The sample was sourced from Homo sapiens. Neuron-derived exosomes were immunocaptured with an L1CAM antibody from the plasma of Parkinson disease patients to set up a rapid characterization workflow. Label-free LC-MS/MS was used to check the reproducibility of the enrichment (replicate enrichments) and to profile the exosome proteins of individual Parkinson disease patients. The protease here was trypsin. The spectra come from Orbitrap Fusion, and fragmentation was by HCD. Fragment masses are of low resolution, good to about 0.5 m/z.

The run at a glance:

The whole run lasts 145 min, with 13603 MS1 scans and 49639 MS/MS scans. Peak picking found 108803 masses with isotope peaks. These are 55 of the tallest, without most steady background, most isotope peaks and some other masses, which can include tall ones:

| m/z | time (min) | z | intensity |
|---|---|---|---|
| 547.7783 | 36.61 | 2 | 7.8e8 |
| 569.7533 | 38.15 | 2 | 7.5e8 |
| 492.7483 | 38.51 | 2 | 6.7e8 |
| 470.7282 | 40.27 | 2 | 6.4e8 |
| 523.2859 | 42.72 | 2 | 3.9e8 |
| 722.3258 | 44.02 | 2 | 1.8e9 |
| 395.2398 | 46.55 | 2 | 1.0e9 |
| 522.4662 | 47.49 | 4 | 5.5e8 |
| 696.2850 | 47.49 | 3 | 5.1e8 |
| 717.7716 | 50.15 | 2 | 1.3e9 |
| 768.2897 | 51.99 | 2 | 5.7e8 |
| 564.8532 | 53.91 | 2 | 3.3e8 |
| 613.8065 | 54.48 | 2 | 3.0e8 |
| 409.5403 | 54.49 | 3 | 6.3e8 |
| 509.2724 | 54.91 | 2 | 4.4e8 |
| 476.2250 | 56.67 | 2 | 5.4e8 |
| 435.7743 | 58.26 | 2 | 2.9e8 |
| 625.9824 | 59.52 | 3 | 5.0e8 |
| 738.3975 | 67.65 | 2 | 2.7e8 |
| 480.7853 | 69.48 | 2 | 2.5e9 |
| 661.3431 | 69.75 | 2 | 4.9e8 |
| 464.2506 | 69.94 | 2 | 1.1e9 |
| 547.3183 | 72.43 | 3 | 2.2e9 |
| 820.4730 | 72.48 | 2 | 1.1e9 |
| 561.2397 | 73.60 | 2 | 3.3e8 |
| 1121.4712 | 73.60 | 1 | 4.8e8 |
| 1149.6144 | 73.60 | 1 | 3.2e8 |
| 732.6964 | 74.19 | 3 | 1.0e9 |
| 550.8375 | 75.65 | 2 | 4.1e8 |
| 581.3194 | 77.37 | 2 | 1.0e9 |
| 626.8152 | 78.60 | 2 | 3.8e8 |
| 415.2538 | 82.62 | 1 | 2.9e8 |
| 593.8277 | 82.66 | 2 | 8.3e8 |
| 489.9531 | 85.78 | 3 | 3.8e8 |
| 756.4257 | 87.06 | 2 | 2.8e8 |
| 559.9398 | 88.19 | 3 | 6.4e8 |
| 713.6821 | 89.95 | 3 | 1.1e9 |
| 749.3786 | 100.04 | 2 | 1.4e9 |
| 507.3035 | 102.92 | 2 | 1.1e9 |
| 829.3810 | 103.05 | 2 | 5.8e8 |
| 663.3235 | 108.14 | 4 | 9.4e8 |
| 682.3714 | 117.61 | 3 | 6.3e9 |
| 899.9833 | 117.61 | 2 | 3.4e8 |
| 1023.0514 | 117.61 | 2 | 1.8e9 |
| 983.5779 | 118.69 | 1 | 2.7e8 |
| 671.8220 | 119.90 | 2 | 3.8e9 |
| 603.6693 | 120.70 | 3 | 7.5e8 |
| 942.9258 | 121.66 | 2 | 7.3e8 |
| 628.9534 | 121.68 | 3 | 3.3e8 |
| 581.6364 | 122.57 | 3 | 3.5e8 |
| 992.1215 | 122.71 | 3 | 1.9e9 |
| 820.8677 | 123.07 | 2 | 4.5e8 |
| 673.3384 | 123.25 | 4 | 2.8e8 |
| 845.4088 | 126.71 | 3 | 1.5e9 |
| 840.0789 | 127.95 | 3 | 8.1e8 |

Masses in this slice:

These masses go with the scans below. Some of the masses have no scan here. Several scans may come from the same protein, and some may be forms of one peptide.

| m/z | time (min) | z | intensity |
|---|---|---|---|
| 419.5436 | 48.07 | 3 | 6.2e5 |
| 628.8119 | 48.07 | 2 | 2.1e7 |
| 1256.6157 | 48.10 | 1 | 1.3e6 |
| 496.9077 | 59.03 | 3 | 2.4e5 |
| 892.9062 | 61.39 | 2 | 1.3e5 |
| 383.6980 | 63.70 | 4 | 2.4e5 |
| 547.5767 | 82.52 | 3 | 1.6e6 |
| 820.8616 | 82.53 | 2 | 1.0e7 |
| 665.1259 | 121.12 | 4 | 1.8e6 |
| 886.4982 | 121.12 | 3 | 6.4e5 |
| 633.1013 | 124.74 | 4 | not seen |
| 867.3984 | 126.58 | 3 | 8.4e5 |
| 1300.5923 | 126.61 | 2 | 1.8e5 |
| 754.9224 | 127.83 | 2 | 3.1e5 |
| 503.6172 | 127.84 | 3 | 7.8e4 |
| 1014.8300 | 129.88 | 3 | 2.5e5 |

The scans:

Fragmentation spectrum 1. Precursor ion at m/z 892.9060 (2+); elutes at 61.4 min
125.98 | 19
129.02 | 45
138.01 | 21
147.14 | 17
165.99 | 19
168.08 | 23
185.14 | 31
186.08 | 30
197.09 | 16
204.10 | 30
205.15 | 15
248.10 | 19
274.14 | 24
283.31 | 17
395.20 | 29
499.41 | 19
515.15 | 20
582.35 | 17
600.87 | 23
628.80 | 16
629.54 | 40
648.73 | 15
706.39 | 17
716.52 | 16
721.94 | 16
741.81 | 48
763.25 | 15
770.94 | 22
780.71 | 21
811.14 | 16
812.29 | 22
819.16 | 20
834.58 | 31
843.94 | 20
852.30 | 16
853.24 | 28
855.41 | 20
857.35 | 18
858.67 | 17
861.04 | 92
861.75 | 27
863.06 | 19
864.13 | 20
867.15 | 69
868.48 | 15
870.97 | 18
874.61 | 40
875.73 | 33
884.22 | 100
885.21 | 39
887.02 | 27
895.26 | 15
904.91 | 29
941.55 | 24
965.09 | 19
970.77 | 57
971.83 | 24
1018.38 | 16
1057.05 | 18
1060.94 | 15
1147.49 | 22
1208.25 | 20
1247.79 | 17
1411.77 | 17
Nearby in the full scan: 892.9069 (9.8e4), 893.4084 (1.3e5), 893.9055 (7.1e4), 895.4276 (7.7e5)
Peak annotations:
147.14: y1 +K
248.10: y2 +T
395.20: y3 +F
855.41: y7
1018.38: y8 +Y
1247.79: y10 +TQ
129.02: y1-H2O
884.22: precursor-H2O(2+)
Potential peptides:
1. KVM(+15.99)YTQYEDESFTK	very likely
From: Coagulation factor V (F5, P12259)

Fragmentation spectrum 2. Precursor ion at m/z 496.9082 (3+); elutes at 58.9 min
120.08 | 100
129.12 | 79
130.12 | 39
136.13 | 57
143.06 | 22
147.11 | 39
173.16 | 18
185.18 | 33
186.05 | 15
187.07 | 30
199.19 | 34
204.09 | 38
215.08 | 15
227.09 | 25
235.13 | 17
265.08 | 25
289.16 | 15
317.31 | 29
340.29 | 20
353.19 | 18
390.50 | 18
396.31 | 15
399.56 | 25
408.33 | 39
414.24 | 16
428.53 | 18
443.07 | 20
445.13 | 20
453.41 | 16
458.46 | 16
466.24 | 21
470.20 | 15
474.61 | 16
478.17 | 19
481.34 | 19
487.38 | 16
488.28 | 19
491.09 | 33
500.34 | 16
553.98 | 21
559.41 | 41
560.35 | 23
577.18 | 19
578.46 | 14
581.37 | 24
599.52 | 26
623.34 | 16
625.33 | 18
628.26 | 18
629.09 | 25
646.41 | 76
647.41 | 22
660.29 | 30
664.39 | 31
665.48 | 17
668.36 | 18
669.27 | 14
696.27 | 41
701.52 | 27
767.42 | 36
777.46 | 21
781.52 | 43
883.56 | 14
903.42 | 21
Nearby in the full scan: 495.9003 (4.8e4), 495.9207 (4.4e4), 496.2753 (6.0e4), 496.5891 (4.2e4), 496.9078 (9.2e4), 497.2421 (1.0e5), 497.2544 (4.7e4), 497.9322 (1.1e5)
Peak annotations:
147.11: y1 +K
204.09: y2 +G
317.31: y3 +I
445.13: y4 +Q
559.41: y5 +N
646.41: y6 +S
701.52: y12(2+)
353.19: b3 +SQH
466.24: b4 +L
581.37: b5 +D
696.27: b6 +N(+0.98)
129.12: y1-H2O
491.09: precursor-H2O(3+)
120.08: Imm-F
647.41: y6 M+1
Potential peptides:
1. SQHLDN(+0.98)FSNQIGK	near certain
From: Coagulation factor V (F5, P12259)

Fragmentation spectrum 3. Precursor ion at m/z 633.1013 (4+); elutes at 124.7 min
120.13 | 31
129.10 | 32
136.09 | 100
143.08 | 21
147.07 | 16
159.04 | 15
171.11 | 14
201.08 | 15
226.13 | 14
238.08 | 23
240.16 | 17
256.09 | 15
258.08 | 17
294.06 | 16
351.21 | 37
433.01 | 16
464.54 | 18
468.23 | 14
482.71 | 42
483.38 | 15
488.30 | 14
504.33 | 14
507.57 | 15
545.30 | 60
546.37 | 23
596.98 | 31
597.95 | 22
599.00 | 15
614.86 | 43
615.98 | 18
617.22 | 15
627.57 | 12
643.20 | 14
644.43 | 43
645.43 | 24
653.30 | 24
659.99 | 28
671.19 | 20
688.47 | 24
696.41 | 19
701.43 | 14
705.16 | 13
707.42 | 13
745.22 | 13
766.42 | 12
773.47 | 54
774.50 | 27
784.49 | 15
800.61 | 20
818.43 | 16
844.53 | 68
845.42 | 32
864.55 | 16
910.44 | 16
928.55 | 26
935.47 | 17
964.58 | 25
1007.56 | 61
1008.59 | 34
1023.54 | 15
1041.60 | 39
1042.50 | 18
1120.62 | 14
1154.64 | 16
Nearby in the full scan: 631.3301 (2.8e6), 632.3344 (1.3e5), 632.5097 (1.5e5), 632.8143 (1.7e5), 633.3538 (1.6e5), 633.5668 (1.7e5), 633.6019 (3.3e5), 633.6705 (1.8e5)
Peak annotations:
147.07: y1 +K
488.30: y4 +DII
545.30: y5 +G
644.43: y6 +V
773.47: y7 +E
844.53: y8 +A
1007.56: y9 +Y
504.33: y9(2+)
1120.62: y10 +L
659.99: y12(2+) +PT
688.47: y13(2+) +G
745.22: y14(2+) +L
258.08: b2 +EK
483.38: b4 +PQ
784.49: b7 +STI
928.55: b9 +SG
1041.60: b10 +L
1154.64: b11 +L
129.10: y1-H2O
864.55: y17-H2O(2+)
240.16: b2-H2O
653.30: b6-H2O
766.42: b7-H2O
910.44: b9-H2O
1023.54: b10-H2O
696.41: b14-H2O(2+)
136.09: Imm-Y
546.37: y5 M+1
645.43: y6 M+1
774.50: y7 M+1
845.42: y8 M+1
1008.59: y9 M+1
1042.50: b10 M+1
Potential peptides:
1. EKPQSTISGLLGPTLYAEVGDIIK	near certain
From: Coagulation factor V (F5, P12259)

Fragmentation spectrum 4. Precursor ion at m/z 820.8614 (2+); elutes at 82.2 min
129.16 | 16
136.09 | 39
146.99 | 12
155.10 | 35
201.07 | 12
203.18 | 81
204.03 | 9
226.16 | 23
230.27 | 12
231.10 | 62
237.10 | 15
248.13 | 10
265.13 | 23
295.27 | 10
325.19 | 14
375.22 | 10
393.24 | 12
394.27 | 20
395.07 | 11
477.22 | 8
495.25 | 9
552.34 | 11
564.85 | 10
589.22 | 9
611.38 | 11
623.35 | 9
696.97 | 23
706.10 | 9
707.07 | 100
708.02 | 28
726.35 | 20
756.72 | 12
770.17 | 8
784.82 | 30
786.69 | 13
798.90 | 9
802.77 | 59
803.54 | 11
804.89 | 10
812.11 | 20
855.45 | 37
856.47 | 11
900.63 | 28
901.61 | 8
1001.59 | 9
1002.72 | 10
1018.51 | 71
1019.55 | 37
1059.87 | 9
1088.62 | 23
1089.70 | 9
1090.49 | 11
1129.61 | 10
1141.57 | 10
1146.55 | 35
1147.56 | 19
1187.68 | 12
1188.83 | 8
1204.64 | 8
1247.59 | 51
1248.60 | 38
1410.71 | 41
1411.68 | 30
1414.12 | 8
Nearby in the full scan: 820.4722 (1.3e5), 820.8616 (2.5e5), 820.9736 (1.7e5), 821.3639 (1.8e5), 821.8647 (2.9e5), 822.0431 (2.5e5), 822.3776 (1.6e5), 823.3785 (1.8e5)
Compared with scan 1, the neutral mass is about 144.09 Da lighter. The peaks in common include scan 1's y2, y7, y8 and y10.
Peak annotations:
248.13: y2 +TK
611.38: y5 +ESF
726.35: y6 +D
855.45: y7 +E
1018.51: y8 +Y
1146.55: y9 +Q
1247.59: y10 +T
1410.71: y11 +Y
706.10: y11(2+)
231.10: b2 +VM
394.27: b3 +Y
495.25: b4 +T
623.35: b5 +Q
129.16: y1-H2O
230.27: y2-H2O
696.97: y11-H2O(2+)
477.22: b4-H2O
1141.57: b9-H2O
203.18: a2
812.11: precursor-H2O(2+)
136.09: Imm-Y
856.47: y7 M+1
1019.55: y8 M+1
1147.56: y9 M+1
1248.60: y10 M+1
1411.68: y11 M+1
Potential peptides:
1. VMYTQYEDESFTK	near certain
From: Coagulation factor V (F5, P12259)

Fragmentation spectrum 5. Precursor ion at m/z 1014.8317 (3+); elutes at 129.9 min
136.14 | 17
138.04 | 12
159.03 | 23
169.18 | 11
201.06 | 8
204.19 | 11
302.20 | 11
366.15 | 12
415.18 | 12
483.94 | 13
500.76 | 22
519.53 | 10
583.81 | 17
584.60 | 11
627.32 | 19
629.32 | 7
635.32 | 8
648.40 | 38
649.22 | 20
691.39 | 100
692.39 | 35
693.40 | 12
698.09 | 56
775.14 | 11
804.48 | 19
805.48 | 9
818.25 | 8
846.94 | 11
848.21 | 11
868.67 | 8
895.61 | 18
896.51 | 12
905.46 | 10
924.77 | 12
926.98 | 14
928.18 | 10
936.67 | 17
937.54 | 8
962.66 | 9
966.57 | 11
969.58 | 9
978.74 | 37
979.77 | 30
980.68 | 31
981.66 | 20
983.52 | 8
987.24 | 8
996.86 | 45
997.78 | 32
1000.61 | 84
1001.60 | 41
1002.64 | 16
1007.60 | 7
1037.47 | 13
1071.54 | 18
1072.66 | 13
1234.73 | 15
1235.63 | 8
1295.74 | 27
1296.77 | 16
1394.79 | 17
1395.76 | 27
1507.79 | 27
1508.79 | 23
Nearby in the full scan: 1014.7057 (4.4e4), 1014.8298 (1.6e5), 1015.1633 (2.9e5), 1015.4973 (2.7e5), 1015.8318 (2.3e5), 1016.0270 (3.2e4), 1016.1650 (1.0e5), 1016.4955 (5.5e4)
Peak annotations:
691.39: y6
804.48: y7 +I
1000.61: y9 +PV
500.76: y9(2+)
1071.54: y10 +A
1234.73: y11 +Y
635.32: b4
895.61: b6 +FI
966.57: b7 +A
483.94: b7(2+)
1037.47: b8 +A
519.53: b8(2+)
583.81: b9(2+) +E
1295.74: b10 +E
648.40: b10(2+)
1394.79: b11 +V
698.09: b11(2+)
1507.79: b12 +I
983.52: y9-NH3
136.14: Imm-Y
159.03: Imm-W
692.39: y6 M+1
805.48: y7 M+1
896.51: b6 M+1
1001.60: y9 M+1
1072.66: y10 M+1
1235.63: y11 M+1
1296.77: b10 M+1
1508.79: b12 M+1
Potential peptides:
1. RWEYFIAAEEVIWDYAPVIPANM(+15.99)DK	near certain
From: Coagulation factor V (F5, P12259)

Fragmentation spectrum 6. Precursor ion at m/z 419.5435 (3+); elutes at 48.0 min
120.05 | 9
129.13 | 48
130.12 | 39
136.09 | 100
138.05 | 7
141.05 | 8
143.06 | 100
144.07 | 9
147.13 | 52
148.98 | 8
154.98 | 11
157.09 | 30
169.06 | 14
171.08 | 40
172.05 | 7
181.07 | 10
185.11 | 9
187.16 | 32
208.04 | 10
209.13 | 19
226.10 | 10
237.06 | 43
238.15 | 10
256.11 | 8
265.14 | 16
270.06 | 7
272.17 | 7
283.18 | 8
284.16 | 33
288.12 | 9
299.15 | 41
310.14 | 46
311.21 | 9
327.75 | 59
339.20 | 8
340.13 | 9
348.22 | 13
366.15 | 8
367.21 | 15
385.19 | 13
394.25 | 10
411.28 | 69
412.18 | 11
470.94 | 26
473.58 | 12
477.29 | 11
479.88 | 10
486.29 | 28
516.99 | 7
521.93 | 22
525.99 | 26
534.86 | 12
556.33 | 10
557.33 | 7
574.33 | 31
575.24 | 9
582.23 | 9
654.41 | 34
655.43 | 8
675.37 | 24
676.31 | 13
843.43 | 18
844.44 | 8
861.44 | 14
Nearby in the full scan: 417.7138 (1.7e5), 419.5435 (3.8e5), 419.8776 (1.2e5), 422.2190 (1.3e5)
Peak annotations:
147.13: y1 +K
310.14: y2 +Y
411.28: y3 +T
574.33: y4 +Y
675.37: y5 +T
861.44: y7 +GE
479.88: y8(2+) +P
171.08: b2 +AV
299.15: b3 +Q
582.23: b6 +PGE
129.13: y1-H2O
843.43: y7-H2O
143.06: a2
136.09: Imm-Y
412.18: y3 M+1
575.24: y4 M+1
676.31: y5 M+1
844.44: y7-H2O M+1
Potential peptides:
1. AVQPGETYTYK	near certain
From: Coagulation factor V (F5, P12259)

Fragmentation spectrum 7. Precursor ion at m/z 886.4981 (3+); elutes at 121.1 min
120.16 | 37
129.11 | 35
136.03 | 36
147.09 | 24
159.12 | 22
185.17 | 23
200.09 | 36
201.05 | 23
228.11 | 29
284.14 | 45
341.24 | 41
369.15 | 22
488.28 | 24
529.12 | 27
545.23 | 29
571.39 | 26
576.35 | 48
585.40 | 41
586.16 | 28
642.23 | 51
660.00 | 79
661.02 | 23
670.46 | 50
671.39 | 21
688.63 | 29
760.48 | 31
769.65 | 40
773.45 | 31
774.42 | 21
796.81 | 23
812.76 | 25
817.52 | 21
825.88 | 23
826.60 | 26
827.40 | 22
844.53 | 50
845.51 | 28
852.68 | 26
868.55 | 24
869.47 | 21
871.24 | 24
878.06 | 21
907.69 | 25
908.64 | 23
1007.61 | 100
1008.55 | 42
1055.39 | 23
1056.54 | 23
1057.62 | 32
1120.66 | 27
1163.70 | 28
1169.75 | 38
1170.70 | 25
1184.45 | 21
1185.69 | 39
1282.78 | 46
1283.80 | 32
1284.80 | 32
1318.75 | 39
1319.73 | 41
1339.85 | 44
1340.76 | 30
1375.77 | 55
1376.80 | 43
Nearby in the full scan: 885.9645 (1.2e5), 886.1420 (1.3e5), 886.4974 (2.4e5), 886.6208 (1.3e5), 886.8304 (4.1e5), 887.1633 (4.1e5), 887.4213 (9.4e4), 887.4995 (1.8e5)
Relative to scan 3, this peptide measures about 128.10 Da heavier. The peaks in common include that scan's y1, y4, y7, y8, y9, y10, y12(2+) and y13(2+). Moved by the same mass: that scan's b9 to 1056.54 (b10 here), b10 to 1169.75 (b11 here), b11 to 1282.78 (b12 here).
Peak annotations:
147.09: y1 +K
488.28: y4 +DII
773.45: y7 +EVG
844.53: y8 +A
1007.61: y9 +Y
1120.66: y10 +L
1318.75: y12 +PT
660.00: y12(2+)
1375.77: y13 +G
688.63: y13(2+)
1056.54: b10
529.12: b10(2+)
1169.75: b11 +L
585.40: b11(2+)
1282.78: b12 +L
642.23: b12(2+)
1339.85: b13 +G
670.46: b13(2+)
769.65: b15(2+) +PT
825.88: b16(2+) +L
907.69: b17(2+) +Y
129.11: y1-H2O
760.48: b15-H2O(2+)
136.03: Imm-Y
845.51: y8 M+1
1008.55: y9 M+1
1170.70: b11 M+1
1283.80: b12 M+1
1340.76: b13 M+1
1376.80: y13 M+1
Potential peptides:
1. KEKPQSTISGLLGPTLYAEVGDIIK	near certain
From: Coagulation factor V (F5, P12259)

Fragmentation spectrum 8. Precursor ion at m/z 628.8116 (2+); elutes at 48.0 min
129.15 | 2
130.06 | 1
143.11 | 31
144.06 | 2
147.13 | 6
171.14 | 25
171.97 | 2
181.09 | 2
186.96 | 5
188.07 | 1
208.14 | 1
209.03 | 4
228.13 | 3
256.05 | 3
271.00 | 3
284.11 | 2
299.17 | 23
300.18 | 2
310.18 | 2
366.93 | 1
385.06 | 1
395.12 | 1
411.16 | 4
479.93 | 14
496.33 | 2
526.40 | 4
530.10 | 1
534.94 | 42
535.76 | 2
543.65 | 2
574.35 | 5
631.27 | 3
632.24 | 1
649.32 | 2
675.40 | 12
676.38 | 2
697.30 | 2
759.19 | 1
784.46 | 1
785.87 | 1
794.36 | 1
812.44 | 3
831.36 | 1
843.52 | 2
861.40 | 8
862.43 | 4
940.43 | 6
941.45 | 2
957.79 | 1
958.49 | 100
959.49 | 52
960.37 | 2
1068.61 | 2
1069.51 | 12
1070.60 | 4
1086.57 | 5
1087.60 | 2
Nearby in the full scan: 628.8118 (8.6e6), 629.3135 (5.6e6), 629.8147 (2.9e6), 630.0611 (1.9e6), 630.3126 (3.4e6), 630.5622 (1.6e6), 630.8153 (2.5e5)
The same neutral mass as scan 6, in a different charge state and at about the same time. The peaks in common include scan 6's b3, y1, y2, y3, y4, y5, y7 and y8(2+).
Peak annotations:
147.13: y1 +K
310.18: y2 +Y
411.16: y3 +T
574.35: y4 +Y
675.40: y5 +T
861.40: y7 +GE
958.49: y8 +P
479.93: y8(2+)
1086.57: y9 +Q
171.14: b2 +AV
299.17: b3 +Q
843.52: y7-H2O
940.43: y8-H2O
1068.61: y9-H2O
1069.51: y9-NH3
534.94: y9-H2O(2+)
143.11: a2
676.38: y5 M+1
862.43: y7 M+1
959.49: y8 M+1
1070.60: y9-NH3 M+1
1087.60: y9 M+1
Potential peptides:
1. AVQPGETYTYK	near certain
From: Coagulation factor V (F5, P12259)

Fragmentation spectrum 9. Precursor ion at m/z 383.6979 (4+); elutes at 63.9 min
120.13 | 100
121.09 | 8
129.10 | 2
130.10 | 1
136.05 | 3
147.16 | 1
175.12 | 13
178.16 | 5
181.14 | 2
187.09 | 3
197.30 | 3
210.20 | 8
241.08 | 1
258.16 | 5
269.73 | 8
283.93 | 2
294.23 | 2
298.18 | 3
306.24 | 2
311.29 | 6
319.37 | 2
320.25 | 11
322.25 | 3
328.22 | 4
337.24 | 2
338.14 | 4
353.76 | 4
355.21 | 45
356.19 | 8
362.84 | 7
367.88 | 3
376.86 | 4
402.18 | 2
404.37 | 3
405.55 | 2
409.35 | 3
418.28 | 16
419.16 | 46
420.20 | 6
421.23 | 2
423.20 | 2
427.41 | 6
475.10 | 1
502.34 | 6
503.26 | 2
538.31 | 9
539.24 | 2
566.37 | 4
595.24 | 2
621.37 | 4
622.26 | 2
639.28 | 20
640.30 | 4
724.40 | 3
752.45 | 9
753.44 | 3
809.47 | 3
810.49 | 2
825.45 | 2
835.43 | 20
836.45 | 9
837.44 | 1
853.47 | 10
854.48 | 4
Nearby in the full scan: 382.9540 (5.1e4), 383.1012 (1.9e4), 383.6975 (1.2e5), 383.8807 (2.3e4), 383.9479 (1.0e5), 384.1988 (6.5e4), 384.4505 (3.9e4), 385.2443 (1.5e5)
Peak annotations:
175.12: y1 +R
322.25: y2 +M(+15.99)
419.16: y3 +P
210.20: y3(2+)
566.37: y4 +F
294.23: b2 +RH
423.20: b3 +E
538.31: b4 +D
639.28: b5 +T
320.25: b5(2+)
752.45: b6 +L
376.86: b6(2+)
853.47: b7 +T
427.41: b7(2+)
621.37: b5-H2O
835.43: b7-H2O
418.28: b7-H2O(2+)
129.10: a1
120.13: Imm-F
420.20: y3 M+1
539.24: b4 M+1
640.30: b5 M+1
753.44: b6 M+1
836.45: b7-H2O M+1
854.48: b7 M+1
Potential peptides:
1. RHEDTLTLFPM(+15.99)R	near certain
From: Coagulation factor V (F5, P12259)

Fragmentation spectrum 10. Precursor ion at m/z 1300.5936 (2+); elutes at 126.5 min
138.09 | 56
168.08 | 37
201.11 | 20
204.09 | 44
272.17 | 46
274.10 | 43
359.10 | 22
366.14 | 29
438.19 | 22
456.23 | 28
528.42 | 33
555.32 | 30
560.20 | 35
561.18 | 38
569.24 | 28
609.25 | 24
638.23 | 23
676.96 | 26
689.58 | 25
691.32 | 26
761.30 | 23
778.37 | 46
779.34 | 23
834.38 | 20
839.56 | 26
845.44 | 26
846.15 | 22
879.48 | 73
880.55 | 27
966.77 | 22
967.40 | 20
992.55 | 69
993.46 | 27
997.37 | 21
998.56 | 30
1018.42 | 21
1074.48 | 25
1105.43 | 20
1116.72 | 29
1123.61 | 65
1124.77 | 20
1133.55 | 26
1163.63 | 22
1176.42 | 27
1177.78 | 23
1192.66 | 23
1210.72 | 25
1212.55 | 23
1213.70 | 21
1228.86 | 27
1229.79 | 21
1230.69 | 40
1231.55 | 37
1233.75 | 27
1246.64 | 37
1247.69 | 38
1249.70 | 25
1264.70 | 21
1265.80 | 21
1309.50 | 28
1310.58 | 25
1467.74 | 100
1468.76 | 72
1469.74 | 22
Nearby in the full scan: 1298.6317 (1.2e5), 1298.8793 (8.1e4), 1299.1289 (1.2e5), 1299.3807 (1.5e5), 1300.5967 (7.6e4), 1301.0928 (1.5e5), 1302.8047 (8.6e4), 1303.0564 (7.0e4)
Peak annotations:
272.17: y2 +PR
359.10: y3 +S
560.20: y5 +NS
691.32: y6 +M
778.37: y7 +S
879.48: y8 +T
992.55: y9 +L
1123.61: y10 +M
1309.50: y11 +W
1467.74: y13 +GT
274.10: b3 +GES
1133.55: b11
761.30: y7-NH3
456.23: b5-H2O
555.32: b6-H2O
779.34: y7 M+1
880.55: y8 M+1
993.46: y9 M+1
1124.77: y10 M+1
1310.58: y11 M+1
1468.76: y13 M+1
Potential peptides:
1. GESVTVTMDNVGTWMLTSMNSSPR	very likely
From: Coagulation factor V (F5, P12259)

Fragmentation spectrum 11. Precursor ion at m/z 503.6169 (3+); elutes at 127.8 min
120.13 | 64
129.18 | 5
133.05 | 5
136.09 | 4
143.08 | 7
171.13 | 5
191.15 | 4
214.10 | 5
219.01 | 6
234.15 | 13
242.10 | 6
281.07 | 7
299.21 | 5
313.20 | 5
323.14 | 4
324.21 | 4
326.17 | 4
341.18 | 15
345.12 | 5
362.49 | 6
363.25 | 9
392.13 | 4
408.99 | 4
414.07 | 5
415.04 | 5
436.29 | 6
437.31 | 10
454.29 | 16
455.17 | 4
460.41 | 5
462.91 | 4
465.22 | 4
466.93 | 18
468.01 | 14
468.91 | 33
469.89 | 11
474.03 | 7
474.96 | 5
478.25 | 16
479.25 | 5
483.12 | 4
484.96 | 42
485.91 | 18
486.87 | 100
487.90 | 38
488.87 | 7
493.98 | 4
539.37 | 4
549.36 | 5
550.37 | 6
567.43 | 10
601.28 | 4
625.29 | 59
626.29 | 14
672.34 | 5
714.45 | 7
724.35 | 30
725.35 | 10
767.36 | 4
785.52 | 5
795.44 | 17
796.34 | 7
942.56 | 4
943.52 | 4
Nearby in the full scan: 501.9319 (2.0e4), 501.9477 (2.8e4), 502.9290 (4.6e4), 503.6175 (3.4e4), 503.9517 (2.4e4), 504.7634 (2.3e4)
Peak annotations:
234.15: y2 +SK
363.25: y3 +E
478.25: y4 +D
625.29: y5 +F
724.35: y6 +V
795.44: y7 +A
942.56: y8 +F
242.10: b2 +QI
341.18: b3 +V
454.29: b4 +L
567.43: b5 +L
714.45: b6 +F
785.52: b7 +A
436.29: b4-H2O
437.31: b4-NH3
549.36: b5-H2O
550.37: b5-NH3
214.10: a2
120.13: Imm-F
455.17: b4 M+1
479.25: y4 M+1
626.29: y5 M+1
725.35: y6 M+1
796.34: y7 M+1
Potential peptides:
1. QIVLLFAVFDESK	near certain
From: Coagulation factor V (F5, P12259)

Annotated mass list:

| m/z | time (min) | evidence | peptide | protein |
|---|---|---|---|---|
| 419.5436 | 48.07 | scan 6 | AVQPGETYTYK | F5 |
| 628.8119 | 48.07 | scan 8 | AVQPGETYTYK | F5 |
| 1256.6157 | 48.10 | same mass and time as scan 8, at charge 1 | AVQPGETYTYK | F5 |
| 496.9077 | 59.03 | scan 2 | SQHLDN(+0.98)FSNQIGK | F5 |
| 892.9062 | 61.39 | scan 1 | KVM(+15.99)YTQYEDESFTK | F5 |
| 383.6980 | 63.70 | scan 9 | RHEDTLTLFPM(+15.99)R | F5 |
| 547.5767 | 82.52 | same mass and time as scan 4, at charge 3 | VMYTQYEDESFTK | F5 |
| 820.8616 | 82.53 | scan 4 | VMYTQYEDESFTK | F5 |
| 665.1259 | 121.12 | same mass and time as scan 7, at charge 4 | KEKPQSTISGLLGPTLYAEVGDIIK | F5 |
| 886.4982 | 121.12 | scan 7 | KEKPQSTISGLLGPTLYAEVGDIIK | F5 |
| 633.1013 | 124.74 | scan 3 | EKPQSTISGLLGPTLYAEVGDIIK | F5 |
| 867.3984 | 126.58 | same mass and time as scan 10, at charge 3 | GESVTVTMDNVGTWMLTSMNSSPR | F5 |
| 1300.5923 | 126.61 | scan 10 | GESVTVTMDNVGTWMLTSMNSSPR | F5 |
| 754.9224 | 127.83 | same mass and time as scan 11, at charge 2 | QIVLLFAVFDESK | F5 |
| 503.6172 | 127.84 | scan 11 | QIVLLFAVFDESK | F5 |
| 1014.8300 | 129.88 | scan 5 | RWEYFIAAEEVIWDYAPVIPANM(+15.99)DK | F5 |

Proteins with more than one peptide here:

- Scans 1, 2, 3, 4, 5, 6, 7, 8, 9, 10 and 11: 10 peptides of Coagulation factor V (F5, P12259). These scans cover residues 75-99, 210-222, 349-373, 377-389, 393-406, 474-484 and 636-671 of its 2224 residues.